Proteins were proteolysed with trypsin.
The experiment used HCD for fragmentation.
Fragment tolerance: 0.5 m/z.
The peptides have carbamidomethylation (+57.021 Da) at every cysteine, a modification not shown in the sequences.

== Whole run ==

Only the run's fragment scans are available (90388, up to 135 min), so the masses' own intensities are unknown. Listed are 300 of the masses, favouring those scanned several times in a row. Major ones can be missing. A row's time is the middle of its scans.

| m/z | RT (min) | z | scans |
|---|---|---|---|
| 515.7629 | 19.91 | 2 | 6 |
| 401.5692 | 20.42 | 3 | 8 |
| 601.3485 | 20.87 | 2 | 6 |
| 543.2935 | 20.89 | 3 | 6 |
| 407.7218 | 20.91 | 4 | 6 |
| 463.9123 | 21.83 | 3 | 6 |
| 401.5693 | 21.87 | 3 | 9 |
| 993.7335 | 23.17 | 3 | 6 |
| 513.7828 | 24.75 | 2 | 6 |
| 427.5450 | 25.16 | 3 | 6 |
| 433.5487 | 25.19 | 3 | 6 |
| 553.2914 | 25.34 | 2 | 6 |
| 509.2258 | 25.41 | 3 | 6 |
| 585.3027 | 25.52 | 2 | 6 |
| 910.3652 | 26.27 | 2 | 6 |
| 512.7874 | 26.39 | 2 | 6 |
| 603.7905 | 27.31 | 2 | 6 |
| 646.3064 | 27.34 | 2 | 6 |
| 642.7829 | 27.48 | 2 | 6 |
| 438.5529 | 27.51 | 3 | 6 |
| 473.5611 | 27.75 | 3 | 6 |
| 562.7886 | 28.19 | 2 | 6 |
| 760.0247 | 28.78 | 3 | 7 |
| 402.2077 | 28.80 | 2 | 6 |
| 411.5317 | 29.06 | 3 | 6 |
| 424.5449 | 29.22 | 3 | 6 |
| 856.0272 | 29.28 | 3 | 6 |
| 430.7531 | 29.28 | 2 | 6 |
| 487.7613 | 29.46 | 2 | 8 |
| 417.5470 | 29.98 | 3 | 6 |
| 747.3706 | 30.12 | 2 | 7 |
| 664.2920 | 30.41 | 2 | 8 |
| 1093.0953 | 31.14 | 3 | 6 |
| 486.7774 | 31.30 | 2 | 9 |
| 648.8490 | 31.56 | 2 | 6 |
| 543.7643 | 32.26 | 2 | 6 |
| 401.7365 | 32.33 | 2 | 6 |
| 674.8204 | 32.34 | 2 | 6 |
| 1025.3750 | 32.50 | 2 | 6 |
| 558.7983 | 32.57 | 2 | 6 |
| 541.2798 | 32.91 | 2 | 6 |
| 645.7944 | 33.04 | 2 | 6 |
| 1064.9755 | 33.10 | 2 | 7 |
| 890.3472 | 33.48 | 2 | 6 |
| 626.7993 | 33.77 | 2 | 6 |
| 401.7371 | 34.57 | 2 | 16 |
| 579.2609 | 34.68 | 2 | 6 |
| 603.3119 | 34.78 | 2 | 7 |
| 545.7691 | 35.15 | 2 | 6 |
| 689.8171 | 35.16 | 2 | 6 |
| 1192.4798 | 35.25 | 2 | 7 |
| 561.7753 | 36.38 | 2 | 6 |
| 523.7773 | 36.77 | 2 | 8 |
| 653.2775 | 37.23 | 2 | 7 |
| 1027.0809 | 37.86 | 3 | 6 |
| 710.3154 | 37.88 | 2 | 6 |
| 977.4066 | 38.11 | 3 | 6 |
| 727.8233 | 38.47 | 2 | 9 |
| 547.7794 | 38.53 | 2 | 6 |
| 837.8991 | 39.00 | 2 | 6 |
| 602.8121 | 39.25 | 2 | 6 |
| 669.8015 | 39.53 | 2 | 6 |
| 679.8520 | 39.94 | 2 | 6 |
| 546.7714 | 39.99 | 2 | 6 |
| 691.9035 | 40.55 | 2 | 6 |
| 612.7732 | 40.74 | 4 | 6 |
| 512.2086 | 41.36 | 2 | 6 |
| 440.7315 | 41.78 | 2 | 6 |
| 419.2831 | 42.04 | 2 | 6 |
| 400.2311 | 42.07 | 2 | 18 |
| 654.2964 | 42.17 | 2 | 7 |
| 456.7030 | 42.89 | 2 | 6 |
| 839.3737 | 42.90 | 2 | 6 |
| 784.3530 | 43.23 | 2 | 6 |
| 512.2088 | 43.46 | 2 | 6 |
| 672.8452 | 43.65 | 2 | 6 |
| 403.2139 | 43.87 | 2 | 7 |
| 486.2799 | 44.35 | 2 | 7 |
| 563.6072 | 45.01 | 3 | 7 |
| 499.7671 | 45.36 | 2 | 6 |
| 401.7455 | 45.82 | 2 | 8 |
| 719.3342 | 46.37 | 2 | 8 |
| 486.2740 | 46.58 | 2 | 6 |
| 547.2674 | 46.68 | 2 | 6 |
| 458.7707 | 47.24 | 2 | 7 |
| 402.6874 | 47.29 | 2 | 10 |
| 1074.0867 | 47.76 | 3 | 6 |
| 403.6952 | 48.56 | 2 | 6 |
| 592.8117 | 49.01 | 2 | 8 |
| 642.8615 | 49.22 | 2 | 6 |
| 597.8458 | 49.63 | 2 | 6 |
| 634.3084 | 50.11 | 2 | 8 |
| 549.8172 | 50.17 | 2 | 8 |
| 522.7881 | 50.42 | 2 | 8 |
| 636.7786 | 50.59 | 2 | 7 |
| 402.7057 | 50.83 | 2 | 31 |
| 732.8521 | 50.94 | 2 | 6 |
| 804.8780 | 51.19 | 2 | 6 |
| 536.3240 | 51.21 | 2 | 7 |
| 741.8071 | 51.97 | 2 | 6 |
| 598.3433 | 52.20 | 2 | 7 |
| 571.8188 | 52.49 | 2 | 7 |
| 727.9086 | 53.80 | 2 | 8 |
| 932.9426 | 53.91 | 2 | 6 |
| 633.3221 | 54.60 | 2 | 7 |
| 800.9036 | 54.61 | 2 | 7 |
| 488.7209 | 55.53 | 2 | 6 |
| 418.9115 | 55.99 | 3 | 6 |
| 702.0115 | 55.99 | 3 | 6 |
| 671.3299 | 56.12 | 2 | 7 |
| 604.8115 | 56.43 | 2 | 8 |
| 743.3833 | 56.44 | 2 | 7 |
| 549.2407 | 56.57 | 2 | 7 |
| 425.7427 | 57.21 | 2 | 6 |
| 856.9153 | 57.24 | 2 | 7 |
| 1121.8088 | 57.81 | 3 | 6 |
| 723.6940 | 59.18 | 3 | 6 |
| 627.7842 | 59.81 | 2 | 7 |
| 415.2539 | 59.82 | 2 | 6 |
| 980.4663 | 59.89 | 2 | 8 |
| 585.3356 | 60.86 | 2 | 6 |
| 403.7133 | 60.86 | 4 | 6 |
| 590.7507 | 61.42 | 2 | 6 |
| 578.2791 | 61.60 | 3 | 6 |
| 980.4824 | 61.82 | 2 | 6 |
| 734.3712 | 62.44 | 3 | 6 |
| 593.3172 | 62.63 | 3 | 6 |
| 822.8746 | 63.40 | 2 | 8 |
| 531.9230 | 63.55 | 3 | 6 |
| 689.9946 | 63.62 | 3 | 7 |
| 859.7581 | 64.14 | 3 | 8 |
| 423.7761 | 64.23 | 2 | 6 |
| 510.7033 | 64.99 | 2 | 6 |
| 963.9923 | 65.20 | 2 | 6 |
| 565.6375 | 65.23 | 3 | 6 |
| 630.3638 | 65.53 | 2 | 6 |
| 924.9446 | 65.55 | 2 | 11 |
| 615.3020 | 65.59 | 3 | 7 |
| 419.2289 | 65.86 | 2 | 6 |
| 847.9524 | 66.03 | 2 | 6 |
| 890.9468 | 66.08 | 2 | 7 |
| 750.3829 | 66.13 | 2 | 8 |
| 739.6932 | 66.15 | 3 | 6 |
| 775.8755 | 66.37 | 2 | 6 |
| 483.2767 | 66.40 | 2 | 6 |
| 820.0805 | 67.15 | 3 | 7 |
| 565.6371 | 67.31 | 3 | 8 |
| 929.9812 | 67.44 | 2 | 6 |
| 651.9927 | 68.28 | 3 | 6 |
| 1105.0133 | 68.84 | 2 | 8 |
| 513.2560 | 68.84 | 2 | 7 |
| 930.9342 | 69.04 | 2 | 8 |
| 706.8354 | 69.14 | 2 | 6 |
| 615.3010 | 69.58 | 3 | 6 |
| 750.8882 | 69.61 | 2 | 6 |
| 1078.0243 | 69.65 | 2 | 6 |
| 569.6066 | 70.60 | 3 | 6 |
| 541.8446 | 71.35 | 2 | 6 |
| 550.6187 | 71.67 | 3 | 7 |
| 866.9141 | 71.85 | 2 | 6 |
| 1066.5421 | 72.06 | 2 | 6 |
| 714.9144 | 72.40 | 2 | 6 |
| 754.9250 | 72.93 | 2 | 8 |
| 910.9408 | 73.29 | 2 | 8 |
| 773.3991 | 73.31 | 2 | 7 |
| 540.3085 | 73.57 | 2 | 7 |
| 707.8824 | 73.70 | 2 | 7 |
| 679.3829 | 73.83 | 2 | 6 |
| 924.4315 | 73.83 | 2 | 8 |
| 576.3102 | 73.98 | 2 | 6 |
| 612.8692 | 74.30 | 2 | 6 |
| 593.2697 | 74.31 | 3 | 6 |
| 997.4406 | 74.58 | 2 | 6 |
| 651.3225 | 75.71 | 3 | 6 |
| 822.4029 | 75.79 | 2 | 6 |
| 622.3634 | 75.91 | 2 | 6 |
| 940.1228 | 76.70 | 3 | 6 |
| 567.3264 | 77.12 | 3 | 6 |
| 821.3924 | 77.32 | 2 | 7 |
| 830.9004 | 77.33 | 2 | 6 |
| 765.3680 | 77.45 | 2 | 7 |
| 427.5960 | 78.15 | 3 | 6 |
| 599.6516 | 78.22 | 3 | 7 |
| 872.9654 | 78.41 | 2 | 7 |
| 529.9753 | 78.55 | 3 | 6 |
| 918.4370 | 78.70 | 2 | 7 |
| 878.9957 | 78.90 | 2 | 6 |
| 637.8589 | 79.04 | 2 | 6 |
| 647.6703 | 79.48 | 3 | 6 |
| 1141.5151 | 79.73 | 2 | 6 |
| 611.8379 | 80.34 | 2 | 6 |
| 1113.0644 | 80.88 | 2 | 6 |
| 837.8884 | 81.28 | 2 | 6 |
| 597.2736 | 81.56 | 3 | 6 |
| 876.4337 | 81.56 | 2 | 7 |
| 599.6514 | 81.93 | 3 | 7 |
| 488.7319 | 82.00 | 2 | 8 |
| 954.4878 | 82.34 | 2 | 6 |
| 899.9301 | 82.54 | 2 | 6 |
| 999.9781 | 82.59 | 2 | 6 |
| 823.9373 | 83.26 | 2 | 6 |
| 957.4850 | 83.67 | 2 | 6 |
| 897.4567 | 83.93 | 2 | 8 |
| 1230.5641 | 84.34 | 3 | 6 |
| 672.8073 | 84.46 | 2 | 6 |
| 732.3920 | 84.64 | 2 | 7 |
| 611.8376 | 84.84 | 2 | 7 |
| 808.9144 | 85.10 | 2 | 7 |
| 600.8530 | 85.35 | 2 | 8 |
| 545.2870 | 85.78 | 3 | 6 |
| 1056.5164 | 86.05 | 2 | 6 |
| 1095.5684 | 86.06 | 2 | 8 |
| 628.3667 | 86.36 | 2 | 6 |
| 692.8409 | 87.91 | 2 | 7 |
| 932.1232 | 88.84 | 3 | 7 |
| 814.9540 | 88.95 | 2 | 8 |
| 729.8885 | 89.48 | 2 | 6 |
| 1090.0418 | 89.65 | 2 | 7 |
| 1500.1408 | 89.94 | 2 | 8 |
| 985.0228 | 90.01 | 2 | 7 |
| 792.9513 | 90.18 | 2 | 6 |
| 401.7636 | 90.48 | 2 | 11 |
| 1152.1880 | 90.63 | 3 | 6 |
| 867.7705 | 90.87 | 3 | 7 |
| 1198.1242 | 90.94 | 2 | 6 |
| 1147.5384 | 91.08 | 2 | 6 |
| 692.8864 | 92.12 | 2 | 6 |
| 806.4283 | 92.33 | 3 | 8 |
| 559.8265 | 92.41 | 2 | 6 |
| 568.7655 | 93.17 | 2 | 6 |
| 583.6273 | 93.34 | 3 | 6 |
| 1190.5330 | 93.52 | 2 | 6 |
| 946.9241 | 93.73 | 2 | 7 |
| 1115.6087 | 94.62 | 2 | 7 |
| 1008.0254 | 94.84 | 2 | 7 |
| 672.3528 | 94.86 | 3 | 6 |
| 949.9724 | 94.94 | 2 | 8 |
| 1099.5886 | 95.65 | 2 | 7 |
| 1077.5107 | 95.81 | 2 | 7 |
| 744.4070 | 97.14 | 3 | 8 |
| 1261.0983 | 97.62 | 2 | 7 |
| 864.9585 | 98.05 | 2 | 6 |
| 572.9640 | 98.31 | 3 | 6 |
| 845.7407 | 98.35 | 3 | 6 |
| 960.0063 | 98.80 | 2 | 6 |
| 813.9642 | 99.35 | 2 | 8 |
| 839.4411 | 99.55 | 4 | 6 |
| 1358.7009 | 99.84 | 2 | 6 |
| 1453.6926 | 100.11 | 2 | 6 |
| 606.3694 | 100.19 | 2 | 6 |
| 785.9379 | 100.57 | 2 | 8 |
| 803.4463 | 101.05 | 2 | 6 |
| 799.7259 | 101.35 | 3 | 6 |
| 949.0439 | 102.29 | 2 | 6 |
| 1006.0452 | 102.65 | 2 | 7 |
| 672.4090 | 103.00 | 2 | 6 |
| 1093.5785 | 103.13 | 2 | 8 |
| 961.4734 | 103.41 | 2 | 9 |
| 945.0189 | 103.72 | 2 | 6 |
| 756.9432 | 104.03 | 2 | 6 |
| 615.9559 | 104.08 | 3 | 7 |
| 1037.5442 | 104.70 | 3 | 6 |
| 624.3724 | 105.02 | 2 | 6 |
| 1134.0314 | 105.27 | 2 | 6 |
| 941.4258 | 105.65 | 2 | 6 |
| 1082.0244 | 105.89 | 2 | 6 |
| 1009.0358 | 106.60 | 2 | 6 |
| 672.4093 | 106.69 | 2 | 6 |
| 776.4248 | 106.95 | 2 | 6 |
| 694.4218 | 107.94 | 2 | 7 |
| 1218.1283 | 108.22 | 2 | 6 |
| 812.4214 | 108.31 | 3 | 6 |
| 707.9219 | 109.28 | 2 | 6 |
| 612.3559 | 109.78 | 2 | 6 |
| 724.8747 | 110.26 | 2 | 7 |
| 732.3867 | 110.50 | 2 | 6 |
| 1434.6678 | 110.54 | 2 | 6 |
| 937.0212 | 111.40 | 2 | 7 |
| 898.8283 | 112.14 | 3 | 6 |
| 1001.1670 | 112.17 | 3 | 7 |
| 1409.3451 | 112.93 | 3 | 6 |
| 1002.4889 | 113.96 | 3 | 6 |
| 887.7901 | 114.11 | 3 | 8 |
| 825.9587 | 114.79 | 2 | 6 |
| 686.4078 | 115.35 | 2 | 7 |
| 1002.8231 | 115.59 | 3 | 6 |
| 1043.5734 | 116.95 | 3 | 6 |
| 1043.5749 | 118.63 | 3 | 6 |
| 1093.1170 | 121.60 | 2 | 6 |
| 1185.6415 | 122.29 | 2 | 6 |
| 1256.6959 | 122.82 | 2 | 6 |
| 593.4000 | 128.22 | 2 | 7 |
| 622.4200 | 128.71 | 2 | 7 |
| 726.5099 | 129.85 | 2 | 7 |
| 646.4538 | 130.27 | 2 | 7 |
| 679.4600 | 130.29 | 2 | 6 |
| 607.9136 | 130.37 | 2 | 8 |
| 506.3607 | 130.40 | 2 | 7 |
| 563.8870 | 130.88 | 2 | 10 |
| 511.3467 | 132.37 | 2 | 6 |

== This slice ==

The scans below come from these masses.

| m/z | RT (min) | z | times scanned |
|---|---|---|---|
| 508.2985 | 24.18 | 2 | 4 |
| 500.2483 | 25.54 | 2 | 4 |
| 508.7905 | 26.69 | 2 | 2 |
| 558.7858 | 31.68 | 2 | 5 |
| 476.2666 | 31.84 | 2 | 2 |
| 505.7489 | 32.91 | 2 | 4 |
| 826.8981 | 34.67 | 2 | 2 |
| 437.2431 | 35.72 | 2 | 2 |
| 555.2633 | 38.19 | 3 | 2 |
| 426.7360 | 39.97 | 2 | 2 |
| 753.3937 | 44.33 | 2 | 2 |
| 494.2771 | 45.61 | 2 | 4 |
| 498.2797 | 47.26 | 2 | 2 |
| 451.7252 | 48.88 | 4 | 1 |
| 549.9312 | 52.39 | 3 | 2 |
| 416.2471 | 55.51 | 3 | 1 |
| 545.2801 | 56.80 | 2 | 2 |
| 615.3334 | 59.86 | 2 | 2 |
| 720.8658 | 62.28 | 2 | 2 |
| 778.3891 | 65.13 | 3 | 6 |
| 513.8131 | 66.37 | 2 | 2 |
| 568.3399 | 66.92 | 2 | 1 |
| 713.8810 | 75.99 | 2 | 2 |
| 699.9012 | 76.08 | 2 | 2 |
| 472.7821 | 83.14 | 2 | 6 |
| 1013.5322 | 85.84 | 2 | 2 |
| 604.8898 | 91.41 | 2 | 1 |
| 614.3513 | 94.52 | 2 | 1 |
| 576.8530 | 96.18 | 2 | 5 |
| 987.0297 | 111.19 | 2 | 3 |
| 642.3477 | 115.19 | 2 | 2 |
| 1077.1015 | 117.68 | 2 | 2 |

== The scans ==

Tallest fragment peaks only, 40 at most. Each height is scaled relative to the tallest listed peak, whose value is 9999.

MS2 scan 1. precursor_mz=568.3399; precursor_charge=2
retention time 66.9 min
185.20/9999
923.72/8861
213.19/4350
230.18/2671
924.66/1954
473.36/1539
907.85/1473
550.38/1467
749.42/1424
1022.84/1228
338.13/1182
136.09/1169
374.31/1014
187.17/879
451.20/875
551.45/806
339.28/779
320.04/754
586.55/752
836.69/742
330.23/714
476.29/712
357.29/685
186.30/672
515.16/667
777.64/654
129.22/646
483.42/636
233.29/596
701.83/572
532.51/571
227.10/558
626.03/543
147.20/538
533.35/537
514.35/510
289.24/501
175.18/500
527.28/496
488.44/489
Shortlist:
* IVSSYIVNLK [secure]
Identified fragments: 129.22 [y1-H2O]; 136.09 [Y immonium]; 147.20 [y1]; 185.20 [a2]; 213.19 [b2]; 357.29 [y3-NH3]; 374.31 [y3]; 473.36 [y4]; 532.51 [b5-H2O]; 550.38 [b5]; 586.55 [y5]; 749.42 [y6]; 836.69 [y7]; 923.72 [y8]; 924.66 [y8+i]; 1022.84 [y9]

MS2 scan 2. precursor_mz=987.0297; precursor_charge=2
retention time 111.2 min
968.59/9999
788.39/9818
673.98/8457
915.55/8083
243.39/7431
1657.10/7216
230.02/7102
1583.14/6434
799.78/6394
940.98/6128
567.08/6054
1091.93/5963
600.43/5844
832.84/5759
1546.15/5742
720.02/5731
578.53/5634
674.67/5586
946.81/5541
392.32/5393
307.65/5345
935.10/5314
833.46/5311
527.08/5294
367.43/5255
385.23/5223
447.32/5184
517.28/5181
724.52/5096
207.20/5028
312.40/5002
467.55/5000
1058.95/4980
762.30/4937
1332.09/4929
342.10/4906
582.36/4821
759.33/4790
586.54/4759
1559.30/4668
Shortlist:
* M[+15.9949]GLPEVTLGLLPGFAGTQR [uncertain]
Identified fragments: 833.46 [y8]; 946.81 [y9]

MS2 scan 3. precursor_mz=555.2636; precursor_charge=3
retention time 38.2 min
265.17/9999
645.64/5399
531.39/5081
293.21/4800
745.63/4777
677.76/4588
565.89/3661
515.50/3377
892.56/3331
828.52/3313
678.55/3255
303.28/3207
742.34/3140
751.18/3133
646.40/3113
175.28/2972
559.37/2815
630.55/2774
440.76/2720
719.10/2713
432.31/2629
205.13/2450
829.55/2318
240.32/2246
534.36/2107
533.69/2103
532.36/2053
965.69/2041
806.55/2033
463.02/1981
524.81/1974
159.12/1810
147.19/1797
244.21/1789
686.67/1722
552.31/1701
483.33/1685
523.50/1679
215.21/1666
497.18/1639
Shortlist:
* YEQLTHM[+15.9949]DVVEQR [secure]
Identified fragments: 147.19 [b2²⁺]; 175.28 [y1]; 265.17 [a2]; 293.21 [b2]; 303.28 [y2]; 432.31 [y3]; 515.50 [y8²⁺]; 531.39 [y4]; 532.36 [y4+i]; 534.36 [b4]; 565.89 [y9²⁺]; 630.55 [y5]; 686.67 [y11²⁺]; 745.63 [b12²⁺]; 751.18 [y12²⁺]; 892.56 [y7]

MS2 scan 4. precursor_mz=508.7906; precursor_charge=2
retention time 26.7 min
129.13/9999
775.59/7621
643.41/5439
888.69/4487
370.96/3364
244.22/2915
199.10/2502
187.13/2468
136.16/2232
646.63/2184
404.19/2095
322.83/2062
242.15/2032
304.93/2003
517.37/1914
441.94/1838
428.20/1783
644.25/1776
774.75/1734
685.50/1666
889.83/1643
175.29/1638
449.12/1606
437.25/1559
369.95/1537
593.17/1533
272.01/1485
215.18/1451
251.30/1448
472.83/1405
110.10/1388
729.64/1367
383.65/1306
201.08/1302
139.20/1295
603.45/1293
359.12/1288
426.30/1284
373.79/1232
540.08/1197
Shortlist:
* KLQ[+0.9840]ELGATR [secure]
Identified fragments: 175.29 [y1]; 242.15 [b2]; 404.19 [y4]; 517.37 [y5]; 646.63 [y6]; 775.59 [y7]; 888.69 [y8]; 889.83 [y8+i]

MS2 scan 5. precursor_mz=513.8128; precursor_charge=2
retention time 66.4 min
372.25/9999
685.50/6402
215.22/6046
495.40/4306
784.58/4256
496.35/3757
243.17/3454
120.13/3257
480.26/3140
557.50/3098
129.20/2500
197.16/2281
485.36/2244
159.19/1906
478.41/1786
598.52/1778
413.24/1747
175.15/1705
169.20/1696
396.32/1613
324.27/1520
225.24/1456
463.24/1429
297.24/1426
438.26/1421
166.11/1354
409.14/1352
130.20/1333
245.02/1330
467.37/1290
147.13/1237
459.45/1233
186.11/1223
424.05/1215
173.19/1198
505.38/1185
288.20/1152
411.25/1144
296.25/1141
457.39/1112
Shortlist:
* EIVSLLPAGK [secure]
Identified fragments: 129.20 [y1-H2O]; 147.13 [y1]; 186.11 [y2-H2O]; 215.22 [a2]; 225.24 [b2-H2O]; 243.17 [b2]; 324.27 [b3-H2O]; 372.25 [y4]; 411.25 [b4-H2O]; 467.37 [y5-H2O]; 485.36 [y5]; 598.52 [y6]; 685.50 [y7]; 784.58 [y8]

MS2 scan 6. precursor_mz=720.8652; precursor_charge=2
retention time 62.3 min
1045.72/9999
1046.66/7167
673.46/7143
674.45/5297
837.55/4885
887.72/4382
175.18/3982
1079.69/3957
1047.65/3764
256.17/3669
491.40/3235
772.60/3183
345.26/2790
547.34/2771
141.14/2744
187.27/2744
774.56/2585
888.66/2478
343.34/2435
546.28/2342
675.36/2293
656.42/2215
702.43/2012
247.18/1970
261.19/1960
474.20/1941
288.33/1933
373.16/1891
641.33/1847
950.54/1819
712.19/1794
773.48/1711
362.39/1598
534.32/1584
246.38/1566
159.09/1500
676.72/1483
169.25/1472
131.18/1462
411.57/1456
Shortlist:
* [-17.0265]-QLHELTYNANVR [probable]
Identified fragments: 175.18 [y1]; 256.17 [y2-H2O]; 345.26 [b3-NH3]; 362.39 [b3]; 474.20 [b4-NH3]; 491.40 [b4]; 712.19 [precursor-H2O²⁺]; 837.55 [y7]; 950.54 [y8]; 1079.69 [y9]

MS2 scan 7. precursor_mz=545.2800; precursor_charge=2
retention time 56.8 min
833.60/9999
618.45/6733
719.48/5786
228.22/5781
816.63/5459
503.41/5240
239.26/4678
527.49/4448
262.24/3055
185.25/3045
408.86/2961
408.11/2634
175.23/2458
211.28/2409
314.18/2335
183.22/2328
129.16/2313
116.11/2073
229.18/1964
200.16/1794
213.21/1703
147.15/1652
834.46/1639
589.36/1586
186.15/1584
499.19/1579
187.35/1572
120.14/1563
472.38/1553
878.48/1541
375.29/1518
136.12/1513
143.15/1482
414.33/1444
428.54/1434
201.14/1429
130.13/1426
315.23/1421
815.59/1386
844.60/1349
Shortlist:
* [+42.0106]-TLNTDQLSR [secure]
Identified fragments: 116.11 [a1]; 175.23 [y1]; 239.26 [b2-H2O]; 262.24 [y2]; 375.29 [y3]; 472.38 [b4]; 503.41 [y4]; 618.45 [y5]; 719.48 [y6]; 833.60 [y7]; 834.46 [y7+i]

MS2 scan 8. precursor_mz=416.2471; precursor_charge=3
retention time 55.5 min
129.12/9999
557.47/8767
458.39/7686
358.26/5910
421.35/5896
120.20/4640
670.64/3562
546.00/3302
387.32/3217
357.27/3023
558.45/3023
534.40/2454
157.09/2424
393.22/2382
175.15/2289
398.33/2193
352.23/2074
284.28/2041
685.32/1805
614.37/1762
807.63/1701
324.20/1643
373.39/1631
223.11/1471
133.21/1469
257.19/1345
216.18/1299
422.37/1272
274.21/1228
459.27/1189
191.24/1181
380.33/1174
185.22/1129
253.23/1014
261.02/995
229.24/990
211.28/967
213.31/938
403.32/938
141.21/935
Shortlist:
* GVPADHIVAIVR [secure]
Identified fragments: 129.12 [a2]; 157.09 [b2 or y1-H2O]; 175.15 [y1]; 257.19 [y2-NH3]; 274.21 [y2]; 387.32 [y3]; 458.39 [y4]; 459.27 [y4+i]; 546.00 [y10²⁺]; 557.47 [y5]; 558.45 [y5+i]; 670.64 [y6]; 807.63 [y7]

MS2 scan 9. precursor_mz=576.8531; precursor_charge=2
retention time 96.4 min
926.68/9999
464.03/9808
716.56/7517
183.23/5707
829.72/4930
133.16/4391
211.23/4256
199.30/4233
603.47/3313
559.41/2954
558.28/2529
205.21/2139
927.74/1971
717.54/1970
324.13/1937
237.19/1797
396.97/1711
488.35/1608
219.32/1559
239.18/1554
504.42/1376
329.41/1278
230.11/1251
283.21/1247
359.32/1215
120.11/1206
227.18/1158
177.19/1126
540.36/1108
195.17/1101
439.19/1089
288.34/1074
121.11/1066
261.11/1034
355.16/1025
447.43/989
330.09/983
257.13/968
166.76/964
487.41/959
Shortlist:
* ILPILDEALR [secure]
Identified fragments: 199.30 [a2]; 227.18 [b2]; 288.34 [y2]; 359.32 [y3]; 464.03 [y8²⁺]; 488.35 [y4]; 603.47 [y5]; 716.56 [y6]; 717.54 [y6+i]; 829.72 [y7]; 926.68 [y8]; 927.74 [y8+i]

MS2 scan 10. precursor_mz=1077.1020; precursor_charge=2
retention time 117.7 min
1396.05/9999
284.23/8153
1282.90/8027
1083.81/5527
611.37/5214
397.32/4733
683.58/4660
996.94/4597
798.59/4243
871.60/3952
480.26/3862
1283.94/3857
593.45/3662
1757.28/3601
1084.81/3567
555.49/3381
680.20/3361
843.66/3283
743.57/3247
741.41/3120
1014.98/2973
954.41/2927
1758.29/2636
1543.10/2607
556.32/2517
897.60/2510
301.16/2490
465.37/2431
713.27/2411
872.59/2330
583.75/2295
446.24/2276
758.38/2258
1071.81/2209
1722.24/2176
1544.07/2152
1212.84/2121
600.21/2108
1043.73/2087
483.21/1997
Shortlist:
* PADLTLFLAQSVVDQPALVR [secure]
Identified fragments: 284.23 [b3]; 397.32 [b4]; 555.49 [y5]; 593.45 [b6-H2O]; 611.37 [b6]; 683.58 [y6]; 758.38 [b7]; 798.59 [y7]; 843.66 [a8]; 871.60 [b8]; 872.59 [b8+i]; 897.60 [y8]; 1083.81 [y10]; 1084.81 [y10+i]; 1282.90 [y12]; 1283.94 [y12+i]; 1396.05 [y13]; 1543.10 [y14]; 1544.07 [y14+i]; 1757.28 [y16]; 1758.29 [y16+i]

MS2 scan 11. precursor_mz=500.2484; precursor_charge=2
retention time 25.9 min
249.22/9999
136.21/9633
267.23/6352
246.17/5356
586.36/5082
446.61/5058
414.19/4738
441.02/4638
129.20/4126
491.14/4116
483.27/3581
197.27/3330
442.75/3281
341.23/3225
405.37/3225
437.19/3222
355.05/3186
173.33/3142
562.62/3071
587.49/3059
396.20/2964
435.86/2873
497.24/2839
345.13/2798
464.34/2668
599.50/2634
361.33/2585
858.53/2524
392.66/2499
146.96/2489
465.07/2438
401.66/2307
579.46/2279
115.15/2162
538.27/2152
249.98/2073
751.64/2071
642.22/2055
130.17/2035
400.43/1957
Shortlist:
* EHFPQDVK [secure]
Identified fragments: 129.20 [y1-H2O]; 146.96 [y1]; 246.17 [y2]; 249.22 [b2-H2O]; 267.23 [b2]; 361.33 [y3]; 396.20 [b3-H2O]; 414.19 [b3]; 435.86 [y7²⁺]; 491.14 [precursor-H2O²⁺]; 586.36 [y5]

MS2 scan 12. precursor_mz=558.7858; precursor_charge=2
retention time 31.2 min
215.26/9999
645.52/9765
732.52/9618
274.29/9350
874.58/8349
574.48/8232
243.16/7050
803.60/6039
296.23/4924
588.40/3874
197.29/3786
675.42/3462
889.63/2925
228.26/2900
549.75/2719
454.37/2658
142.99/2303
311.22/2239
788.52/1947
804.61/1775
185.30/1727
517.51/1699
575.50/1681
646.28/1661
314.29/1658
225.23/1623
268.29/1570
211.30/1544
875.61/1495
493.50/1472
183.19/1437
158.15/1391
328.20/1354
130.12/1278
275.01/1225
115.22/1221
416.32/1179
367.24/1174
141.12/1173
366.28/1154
Shortlist:
* ELAASAGAGDVR [secure]
Identified fragments: 158.15 [y1-NH3]; 215.26 [a2]; 225.23 [b2-H2O]; 243.16 [b2]; 274.29 [y2]; 296.23 [b3-H2O]; 314.29 [b3]; 367.24 [b4-H2O]; 454.37 [b5-H2O]; 517.51 [y5]; 549.75 [precursor-H2O²⁺]; 574.48 [y6]; 575.50 [y6+i]; 645.52 [y7]; 732.52 [y8]; 803.60 [y9]; 804.61 [y9+i]; 874.58 [y10]; 875.61 [y10+i]

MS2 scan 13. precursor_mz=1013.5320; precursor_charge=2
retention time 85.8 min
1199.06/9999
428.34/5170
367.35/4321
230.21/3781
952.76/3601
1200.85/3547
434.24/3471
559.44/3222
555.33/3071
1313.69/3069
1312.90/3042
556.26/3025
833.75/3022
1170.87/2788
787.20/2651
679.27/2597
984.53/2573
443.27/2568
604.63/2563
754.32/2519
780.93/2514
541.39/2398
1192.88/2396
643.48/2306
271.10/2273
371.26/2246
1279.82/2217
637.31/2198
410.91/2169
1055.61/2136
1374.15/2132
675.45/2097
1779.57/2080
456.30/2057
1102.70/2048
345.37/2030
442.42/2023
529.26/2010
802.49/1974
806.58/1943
Shortlist:
* IVSGGQTANPSVQDIVDAVR [probable]
Identified fragments: 345.37 [y3]; 442.42 [y4-H2O]; 443.27 [y4-NH3]; 541.39 [y5-H2O]; 559.44 [y5]; 643.48 [b7]; 984.53 [a11]; 1199.06 [y11]; 1312.90 [y12]

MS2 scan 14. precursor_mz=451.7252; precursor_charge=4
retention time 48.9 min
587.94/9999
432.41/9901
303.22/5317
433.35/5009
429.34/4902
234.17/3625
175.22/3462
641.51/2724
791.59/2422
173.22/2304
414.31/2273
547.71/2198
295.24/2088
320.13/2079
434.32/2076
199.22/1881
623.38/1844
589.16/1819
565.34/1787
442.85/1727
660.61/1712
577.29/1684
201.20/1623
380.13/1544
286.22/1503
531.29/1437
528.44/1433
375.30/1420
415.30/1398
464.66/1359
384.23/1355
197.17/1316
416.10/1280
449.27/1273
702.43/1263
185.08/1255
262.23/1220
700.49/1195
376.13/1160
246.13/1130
Relative to scan 3, this peptide measures about 140.10 Da heavier. The peaks in common include scan 3's y1, y2, y3 and y4.
Shortlist:
* RYEQLTHMDVVEQR [secure]
Identified fragments: 175.22 [y1]; 286.22 [y2-NH3]; 303.22 [y2]; 320.13 [b2]; 414.31 [y3-H2O]; 432.41 [y3]; 449.27 [b3]; 464.66 [b7²⁺]; 531.29 [y4]; 577.29 [b4]; 587.94 [b9²⁺]; 791.59 [b6]

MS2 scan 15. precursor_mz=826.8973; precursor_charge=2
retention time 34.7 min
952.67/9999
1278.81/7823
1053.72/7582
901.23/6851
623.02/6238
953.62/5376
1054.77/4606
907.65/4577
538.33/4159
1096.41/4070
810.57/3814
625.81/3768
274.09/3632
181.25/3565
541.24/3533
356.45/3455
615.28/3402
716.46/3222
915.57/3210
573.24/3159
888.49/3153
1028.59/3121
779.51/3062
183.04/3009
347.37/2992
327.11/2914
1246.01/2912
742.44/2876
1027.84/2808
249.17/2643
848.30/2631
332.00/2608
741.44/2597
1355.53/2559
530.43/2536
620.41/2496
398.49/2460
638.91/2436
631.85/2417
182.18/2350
Shortlist:
* SADTPQTPNAETPAPR [probable]
Identified fragments: 347.37 [a4]; 741.44 [y7]; 952.67 [y9]; 953.62 [y9+i]; 1053.72 [y10]; 1054.77 [y10+i]; 1278.81 [y12]

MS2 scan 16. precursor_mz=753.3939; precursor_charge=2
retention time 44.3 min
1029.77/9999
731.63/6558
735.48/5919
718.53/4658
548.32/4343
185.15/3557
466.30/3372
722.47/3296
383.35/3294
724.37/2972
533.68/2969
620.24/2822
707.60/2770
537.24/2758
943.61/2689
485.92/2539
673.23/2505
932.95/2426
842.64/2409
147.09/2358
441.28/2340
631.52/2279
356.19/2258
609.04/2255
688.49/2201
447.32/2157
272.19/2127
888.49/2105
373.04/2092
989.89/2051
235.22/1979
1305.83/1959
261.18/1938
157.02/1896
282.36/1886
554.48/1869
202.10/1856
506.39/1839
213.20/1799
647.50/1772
Shortlist:
* NSTSSPTIAVTAATGK [secure]
Identified fragments: 147.09 [y1]; 185.15 [b2-NH3]; 202.10 [b2]; 373.04 [b4-NH3]; 447.32 [y5]; 548.32 [y6]; 647.50 [y7]; 718.53 [y8]; 842.64 [b9-NH3]; 1029.77 [y11]

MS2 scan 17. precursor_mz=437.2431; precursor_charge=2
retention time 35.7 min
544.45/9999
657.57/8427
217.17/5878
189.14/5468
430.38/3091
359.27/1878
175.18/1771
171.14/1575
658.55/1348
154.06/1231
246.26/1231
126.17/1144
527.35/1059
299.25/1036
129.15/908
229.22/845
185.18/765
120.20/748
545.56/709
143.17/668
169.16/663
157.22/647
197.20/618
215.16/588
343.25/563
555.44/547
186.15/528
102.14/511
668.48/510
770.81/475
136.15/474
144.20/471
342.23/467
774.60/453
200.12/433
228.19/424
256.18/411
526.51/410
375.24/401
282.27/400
Shortlist:
* SEINALAR [secure]
Identified fragments: 157.22 [y1-H2O]; 175.18 [y1]; 189.14 [a2]; 200.12 [b2-NH3]; 217.17 [b2]; 228.19 [y2-H2O]; 229.22 [y2-NH3]; 246.26 [y2]; 342.23 [y3-NH3]; 359.27 [y3]; 430.38 [y4]; 527.35 [y5-NH3]; 544.45 [y5]; 545.56 [y5+i]; 657.57 [y6]; 658.55 [y6+i]

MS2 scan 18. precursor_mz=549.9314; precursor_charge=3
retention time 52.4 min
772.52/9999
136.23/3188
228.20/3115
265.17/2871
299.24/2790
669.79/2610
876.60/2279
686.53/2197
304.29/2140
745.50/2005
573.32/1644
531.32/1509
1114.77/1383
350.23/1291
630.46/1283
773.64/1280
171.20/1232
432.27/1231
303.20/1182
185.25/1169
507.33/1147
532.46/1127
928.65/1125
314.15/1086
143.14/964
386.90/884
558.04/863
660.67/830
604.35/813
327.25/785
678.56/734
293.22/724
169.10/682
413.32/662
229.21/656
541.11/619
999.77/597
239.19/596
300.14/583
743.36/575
Compared with scan 3, this peptide measures about 16.00 Da lighter. Shared peaks include that scan's b2, y2, y3, y4 and y5. Shifted by that mass, divided by the ion's charge: that scan's y7 to 876.60, y8²⁺ to 507.33, y9²⁺ to 558.04, y11²⁺ to 678.56.
Shortlist:
* YEQLTHMDVVEQR [secure]
Identified fragments: 136.23 [Y immonium]; 265.17 [a2]; 293.22 [b2]; 303.20 [y2]; 386.90 [b6²⁺]; 432.27 [y3]; 507.33 [y8²⁺]; 531.32 [y4]; 558.04 [y9²⁺]; 630.46 [y5]; 678.56 [y11²⁺]; 745.50 [y6]; 772.52 [b6]; 773.64 [b6+i]; 876.60 [y7]; 1114.77 [y9]

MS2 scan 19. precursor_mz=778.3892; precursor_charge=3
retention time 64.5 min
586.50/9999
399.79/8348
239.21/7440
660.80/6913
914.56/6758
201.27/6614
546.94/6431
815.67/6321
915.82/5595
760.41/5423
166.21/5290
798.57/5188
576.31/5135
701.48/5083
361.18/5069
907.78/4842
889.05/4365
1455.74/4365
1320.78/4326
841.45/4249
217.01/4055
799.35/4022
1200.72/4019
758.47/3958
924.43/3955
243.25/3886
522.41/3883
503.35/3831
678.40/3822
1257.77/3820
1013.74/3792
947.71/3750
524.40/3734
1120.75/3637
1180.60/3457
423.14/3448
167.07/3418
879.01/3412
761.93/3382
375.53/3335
Shortlist:
* APLGTHVEWEAEVVNDKPGER [probable]
Identified fragments: 361.18 [y3]; 586.50 [y5]; 660.80 [b12²⁺]; 701.48 [y6]; 815.67 [y7]; 879.01 [y15²⁺]; 914.56 [y8]; 947.71 [y16²⁺]; 1013.74 [y9]; 1120.75 [b10]; 1320.78 [b12]

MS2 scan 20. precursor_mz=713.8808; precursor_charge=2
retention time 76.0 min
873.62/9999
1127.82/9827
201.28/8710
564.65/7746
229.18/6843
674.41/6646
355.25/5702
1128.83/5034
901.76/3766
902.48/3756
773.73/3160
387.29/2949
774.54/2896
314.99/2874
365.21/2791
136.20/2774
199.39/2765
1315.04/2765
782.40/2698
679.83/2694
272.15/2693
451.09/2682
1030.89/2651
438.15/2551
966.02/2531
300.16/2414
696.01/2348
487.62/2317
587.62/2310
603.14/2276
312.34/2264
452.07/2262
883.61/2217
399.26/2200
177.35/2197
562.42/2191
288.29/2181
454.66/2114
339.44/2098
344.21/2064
Shortlist:
* DLAPEQVSAEVLR [secure]
Identified fragments: 201.28 [a2]; 229.18 [b2]; 272.15 [a3]; 288.29 [y2]; 300.16 [b3]; 387.29 [y3 or y7²⁺]; 564.65 [y10²⁺]; 587.62 [y5]; 674.41 [y6]; 773.73 [y7]; 883.61 [y8-H2O or a9]; 901.76 [y8]; 1030.89 [y9]; 1127.82 [y10]; 1128.83 [y10+i]

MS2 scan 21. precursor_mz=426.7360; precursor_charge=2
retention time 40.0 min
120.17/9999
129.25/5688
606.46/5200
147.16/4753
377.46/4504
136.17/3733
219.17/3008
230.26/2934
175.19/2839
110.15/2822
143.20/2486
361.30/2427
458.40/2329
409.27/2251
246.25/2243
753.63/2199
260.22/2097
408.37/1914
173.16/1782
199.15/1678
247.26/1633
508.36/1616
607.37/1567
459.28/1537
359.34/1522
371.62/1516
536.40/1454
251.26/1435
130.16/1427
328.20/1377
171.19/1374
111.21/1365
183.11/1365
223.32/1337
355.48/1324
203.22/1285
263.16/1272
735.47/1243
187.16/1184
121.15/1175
Shortlist:
* VFTQMVK [secure]
Identified fragments: 120.17 [F immonium]; 129.25 [y1-H2O]; 147.16 [y1]; 219.17 [a2]; 246.25 [y2]; 247.26 [b2]; 359.34 [y3-H2O]; 377.46 [y3 or y6²⁺]; 458.40 [b4-H2O]; 606.46 [y5]; 735.47 [y6-H2O]; 753.63 [y6]

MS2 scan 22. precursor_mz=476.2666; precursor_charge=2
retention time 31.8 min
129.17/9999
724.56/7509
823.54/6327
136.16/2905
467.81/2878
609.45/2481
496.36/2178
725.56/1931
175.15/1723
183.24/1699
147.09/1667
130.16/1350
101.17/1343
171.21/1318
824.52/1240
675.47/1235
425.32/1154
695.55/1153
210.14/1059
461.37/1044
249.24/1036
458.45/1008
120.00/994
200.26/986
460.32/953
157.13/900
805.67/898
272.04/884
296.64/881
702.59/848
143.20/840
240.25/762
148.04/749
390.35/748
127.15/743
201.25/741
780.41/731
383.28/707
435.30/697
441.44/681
Shortlist:
* KVDIASYR [secure]
Identified fragments: 101.17 [a1]; 136.16 [Y immonium]; 157.13 [y1-H2O]; 175.15 [y1]; 200.26 [a2]; 425.32 [y3]; 496.36 [y4]; 609.45 [y5]; 724.56 [y6]; 725.56 [y6+i]; 823.54 [y7]; 824.52 [y7+i]

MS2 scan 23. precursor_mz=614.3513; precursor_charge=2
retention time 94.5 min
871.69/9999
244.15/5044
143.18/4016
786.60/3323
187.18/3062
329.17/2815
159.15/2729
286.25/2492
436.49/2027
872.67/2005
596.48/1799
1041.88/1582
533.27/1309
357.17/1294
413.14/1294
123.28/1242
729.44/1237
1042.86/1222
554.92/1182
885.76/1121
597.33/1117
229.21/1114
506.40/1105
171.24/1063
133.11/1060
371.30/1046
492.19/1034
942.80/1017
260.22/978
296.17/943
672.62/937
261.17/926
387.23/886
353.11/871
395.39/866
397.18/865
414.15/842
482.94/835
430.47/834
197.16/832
Shortlist:
* GLDGVGGLEGLLK [secure]
Identified fragments: 143.18 [a2]; 171.24 [b2]; 260.22 [y2]; 286.25 [b3]; 430.47 [y4]; 672.62 [y6]; 729.44 [y7]; 786.60 [y8]; 885.76 [y9]; 942.80 [y10]

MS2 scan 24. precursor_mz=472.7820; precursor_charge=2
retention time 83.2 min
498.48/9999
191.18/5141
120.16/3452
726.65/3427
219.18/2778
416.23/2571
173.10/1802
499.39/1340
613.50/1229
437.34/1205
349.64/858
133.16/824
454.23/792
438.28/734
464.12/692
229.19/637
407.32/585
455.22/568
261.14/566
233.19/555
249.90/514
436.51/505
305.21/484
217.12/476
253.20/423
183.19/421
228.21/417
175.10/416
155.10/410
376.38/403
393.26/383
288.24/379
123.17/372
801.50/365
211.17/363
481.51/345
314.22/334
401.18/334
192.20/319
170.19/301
Shortlist:
* AFLDPLIR [secure]
Identified fragments: 120.16 [F immonium]; 175.10 [y1]; 191.18 [a2]; 219.18 [b2]; 249.90 [y4²⁺]; 288.24 [y2]; 314.22 [b3-H2O]; 437.34 [y7²⁺]; 481.51 [y4-NH3]; 498.48 [y4]; 499.39 [y4+i]; 613.50 [y5]; 726.65 [y6]

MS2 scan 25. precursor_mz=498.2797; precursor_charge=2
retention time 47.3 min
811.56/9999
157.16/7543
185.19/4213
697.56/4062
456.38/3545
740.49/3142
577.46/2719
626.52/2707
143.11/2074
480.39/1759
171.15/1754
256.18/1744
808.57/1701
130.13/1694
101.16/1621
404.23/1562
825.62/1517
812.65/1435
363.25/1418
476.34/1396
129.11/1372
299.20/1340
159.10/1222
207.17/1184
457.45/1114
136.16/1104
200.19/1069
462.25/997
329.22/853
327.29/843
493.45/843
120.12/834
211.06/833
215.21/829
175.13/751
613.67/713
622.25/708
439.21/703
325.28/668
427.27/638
Shortlist:
* AIAYTLSTR [secure]
Identified fragments: 136.16 [Y immonium]; 157.16 [a2]; 175.13 [y1]; 185.19 [b2]; 256.18 [b3]; 363.25 [y3]; 476.34 [y4]; 577.46 [y5]; 740.49 [y6]; 811.56 [y7]; 812.65 [y7+i]

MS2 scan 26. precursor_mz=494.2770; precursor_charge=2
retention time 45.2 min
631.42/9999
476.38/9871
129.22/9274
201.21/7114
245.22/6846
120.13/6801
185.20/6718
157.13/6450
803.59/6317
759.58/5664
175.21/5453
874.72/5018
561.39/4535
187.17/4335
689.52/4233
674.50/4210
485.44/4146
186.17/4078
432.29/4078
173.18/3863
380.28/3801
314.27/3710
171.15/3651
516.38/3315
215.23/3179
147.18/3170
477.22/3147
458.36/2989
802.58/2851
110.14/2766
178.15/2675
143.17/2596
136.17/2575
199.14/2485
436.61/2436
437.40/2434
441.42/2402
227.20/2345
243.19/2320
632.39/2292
Shortlist:
* LAELESAVR [secure]
Identified fragments: 157.13 [a2 or y1-H2O]; 175.21 [y1]; 185.20 [b2]; 314.27 [b3]; 432.29 [y4]; 485.44 [precursor-H2O²⁺]; 561.39 [y5]; 674.50 [y6]; 803.59 [y7]; 874.72 [y8]

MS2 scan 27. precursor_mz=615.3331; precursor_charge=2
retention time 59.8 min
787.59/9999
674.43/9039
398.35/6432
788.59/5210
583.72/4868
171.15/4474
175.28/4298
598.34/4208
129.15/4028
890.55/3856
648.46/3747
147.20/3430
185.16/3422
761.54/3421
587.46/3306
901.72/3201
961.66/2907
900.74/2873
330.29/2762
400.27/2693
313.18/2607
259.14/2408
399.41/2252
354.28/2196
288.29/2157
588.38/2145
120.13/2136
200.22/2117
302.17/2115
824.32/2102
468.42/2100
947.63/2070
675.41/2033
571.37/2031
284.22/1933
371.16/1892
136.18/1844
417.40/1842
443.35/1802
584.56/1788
Shortlist:
* SGNALLSGLQNR [secure]
Identified fragments: 175.28 [y1]; 259.14 [b3]; 313.18 [b4-NH3]; 330.29 [b4]; 400.27 [y3-NH3]; 417.40 [y3]; 443.35 [b5]; 587.46 [y5]; 674.43 [y6]; 675.41 [y6+i]; 787.59 [y7]; 788.59 [y7+i]; 900.74 [y8]

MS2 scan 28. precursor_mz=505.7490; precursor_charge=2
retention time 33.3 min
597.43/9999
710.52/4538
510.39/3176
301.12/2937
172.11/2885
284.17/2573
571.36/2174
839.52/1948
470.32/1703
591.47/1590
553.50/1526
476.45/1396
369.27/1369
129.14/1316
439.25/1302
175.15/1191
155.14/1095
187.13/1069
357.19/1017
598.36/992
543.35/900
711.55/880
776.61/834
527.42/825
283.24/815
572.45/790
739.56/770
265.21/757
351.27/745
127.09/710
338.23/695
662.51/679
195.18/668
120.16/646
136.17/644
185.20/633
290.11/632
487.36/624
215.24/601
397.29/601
Shortlist:
* GNELSATYR [secure]
Identified fragments: 136.17 [Y immonium]; 155.14 [b2-NH3]; 172.11 [b2]; 175.15 [y1]; 283.24 [b3-H2O]; 284.17 [b3-NH3]; 301.12 [b3]; 338.23 [y2]; 397.29 [b4-NH3]; 439.25 [y3]; 510.39 [y4]; 597.43 [y5]; 598.36 [y5+i]; 710.52 [y6]; 711.55 [y6+i]; 839.52 [y7]

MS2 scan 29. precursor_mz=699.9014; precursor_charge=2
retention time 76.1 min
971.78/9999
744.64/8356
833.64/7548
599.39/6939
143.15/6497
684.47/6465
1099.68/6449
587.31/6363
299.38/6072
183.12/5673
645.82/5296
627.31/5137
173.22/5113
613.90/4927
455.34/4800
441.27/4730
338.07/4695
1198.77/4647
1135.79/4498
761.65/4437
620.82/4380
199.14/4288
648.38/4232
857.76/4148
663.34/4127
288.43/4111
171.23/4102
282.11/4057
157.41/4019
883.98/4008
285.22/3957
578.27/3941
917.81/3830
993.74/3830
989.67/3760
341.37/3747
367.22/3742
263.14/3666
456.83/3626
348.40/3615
Shortlist:
* VTVQNLEVVEIR [secure]
Identified fragments: 173.22 [a2]; 288.43 [y2]; 744.64 [y6]; 857.76 [y7]; 971.78 [y8]; 1099.68 [y9]; 1198.77 [y10]

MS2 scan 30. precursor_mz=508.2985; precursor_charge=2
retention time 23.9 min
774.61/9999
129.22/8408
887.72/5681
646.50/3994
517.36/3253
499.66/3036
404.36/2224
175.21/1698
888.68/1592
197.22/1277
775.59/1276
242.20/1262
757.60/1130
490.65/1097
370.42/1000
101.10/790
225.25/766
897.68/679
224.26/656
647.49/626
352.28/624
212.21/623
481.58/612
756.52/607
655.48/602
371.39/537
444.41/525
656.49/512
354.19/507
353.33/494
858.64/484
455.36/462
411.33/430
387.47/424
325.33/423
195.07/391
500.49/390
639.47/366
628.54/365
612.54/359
Compared with scan 4, the neutral mass is about 0.98 Da lighter. The peaks in common include that scan's b2, y1, y4, y5 and y6.
Shortlist:
* KLQELGATR [secure]
Identified fragments: 101.10 [a1]; 175.21 [y1]; 224.26 [b2-H2O]; 225.25 [b2-NH3]; 242.20 [b2]; 352.28 [b3-H2O]; 370.42 [b3]; 387.47 [y4-NH3]; 404.36 [y4]; 444.41 [y8²⁺]; 481.58 [b4-H2O]; 499.66 [precursor-H2O²⁺]; 517.36 [y5]; 612.54 [b5]; 628.54 [y6-H2O]; 646.50 [y6]; 647.49 [y6+i]; 756.52 [y7-H2O]; 757.60 [y7-NH3]; 774.61 [y7]; 775.59 [y7+i]; 887.72 [y8]; 888.68 [y8+i]

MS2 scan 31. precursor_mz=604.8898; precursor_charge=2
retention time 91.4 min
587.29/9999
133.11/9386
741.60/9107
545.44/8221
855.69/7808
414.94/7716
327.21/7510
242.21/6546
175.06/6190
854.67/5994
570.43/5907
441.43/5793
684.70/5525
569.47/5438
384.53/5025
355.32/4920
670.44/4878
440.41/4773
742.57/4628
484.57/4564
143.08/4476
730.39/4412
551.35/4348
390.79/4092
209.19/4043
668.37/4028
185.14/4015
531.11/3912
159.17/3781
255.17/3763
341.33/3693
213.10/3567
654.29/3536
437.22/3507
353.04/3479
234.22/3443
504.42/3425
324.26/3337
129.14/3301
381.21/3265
Shortlist:
* LAGIIGPSVLLR [secure]
Identified fragments: 175.06 [y1]; 185.14 [b2]; 242.21 [b3]; 355.32 [b4]; 484.57 [y9²⁺]; 587.29 [y5]; 684.70 [y6]; 741.60 [y7]; 742.57 [y7+i]; 854.67 [y8]

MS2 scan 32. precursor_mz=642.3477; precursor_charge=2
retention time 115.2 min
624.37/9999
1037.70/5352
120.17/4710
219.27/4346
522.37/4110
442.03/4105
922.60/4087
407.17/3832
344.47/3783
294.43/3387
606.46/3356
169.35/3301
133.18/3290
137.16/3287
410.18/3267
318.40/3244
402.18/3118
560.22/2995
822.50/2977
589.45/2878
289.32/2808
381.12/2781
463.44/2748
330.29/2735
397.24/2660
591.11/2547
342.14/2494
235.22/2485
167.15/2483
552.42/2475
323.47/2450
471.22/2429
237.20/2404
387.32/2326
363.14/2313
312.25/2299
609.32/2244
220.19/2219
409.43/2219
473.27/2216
Shortlist:
* VFDTVLSDLFK [secure]
Identified fragments: 120.17 [F immonium]; 219.27 [a2]; 294.43 [y2]; 407.17 [y3]; 463.44 [b4]; 522.37 [y4]; 609.32 [y5]; 922.60 [y8]; 1037.70 [y9]

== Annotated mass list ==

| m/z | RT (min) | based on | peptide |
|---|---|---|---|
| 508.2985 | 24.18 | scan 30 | KLQELGATR |
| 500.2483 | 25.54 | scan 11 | EHFPQDVK |
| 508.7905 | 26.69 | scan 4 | KLQ[+0.9840]ELGATR |
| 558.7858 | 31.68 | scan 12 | ELAASAGAGDVR |
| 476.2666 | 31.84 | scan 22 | KVDIASYR |
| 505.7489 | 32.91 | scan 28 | GNELSATYR |
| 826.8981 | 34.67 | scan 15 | SADTPQTPNAETPAPR |
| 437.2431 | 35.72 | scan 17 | SEINALAR |
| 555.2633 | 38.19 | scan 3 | YEQLTHM[+15.9949]DVVEQR |
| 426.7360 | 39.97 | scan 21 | VFTQMVK |
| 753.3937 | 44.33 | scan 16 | NSTSSPTIAVTAATGK |
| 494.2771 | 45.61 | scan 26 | LAELESAVR |
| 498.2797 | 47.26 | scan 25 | AIAYTLSTR |
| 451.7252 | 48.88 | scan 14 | RYEQLTHMDVVEQR |
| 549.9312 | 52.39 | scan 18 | YEQLTHMDVVEQR |
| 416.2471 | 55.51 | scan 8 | GVPADHIVAIVR |
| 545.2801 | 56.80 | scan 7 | [+42.0106]-TLNTDQLSR |
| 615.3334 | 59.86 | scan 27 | SGNALLSGLQNR |
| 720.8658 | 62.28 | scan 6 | [-17.0265]-QLHELTYNANVR |
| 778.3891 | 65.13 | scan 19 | APLGTHVEWEAEVVNDKPGER |
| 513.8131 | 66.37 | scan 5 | EIVSLLPAGK |
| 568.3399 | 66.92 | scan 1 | IVSSYIVNLK |
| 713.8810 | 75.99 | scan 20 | DLAPEQVSAEVLR |
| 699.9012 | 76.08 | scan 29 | VTVQNLEVVEIR |
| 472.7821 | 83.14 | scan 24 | AFLDPLIR |
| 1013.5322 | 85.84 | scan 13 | IVSGGQTANPSVQDIVDAVR |
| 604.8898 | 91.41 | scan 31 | LAGIIGPSVLLR |
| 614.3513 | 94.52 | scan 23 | GLDGVGGLEGLLK |
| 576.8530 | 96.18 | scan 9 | ILPILDEALR |
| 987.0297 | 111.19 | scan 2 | M[+15.9949]GLPEVTLGLLPGFAGTQR (uncertain) |
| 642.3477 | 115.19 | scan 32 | VFDTVLSDLFK |
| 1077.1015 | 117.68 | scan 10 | PADLTLFLAQSVVDQPALVR |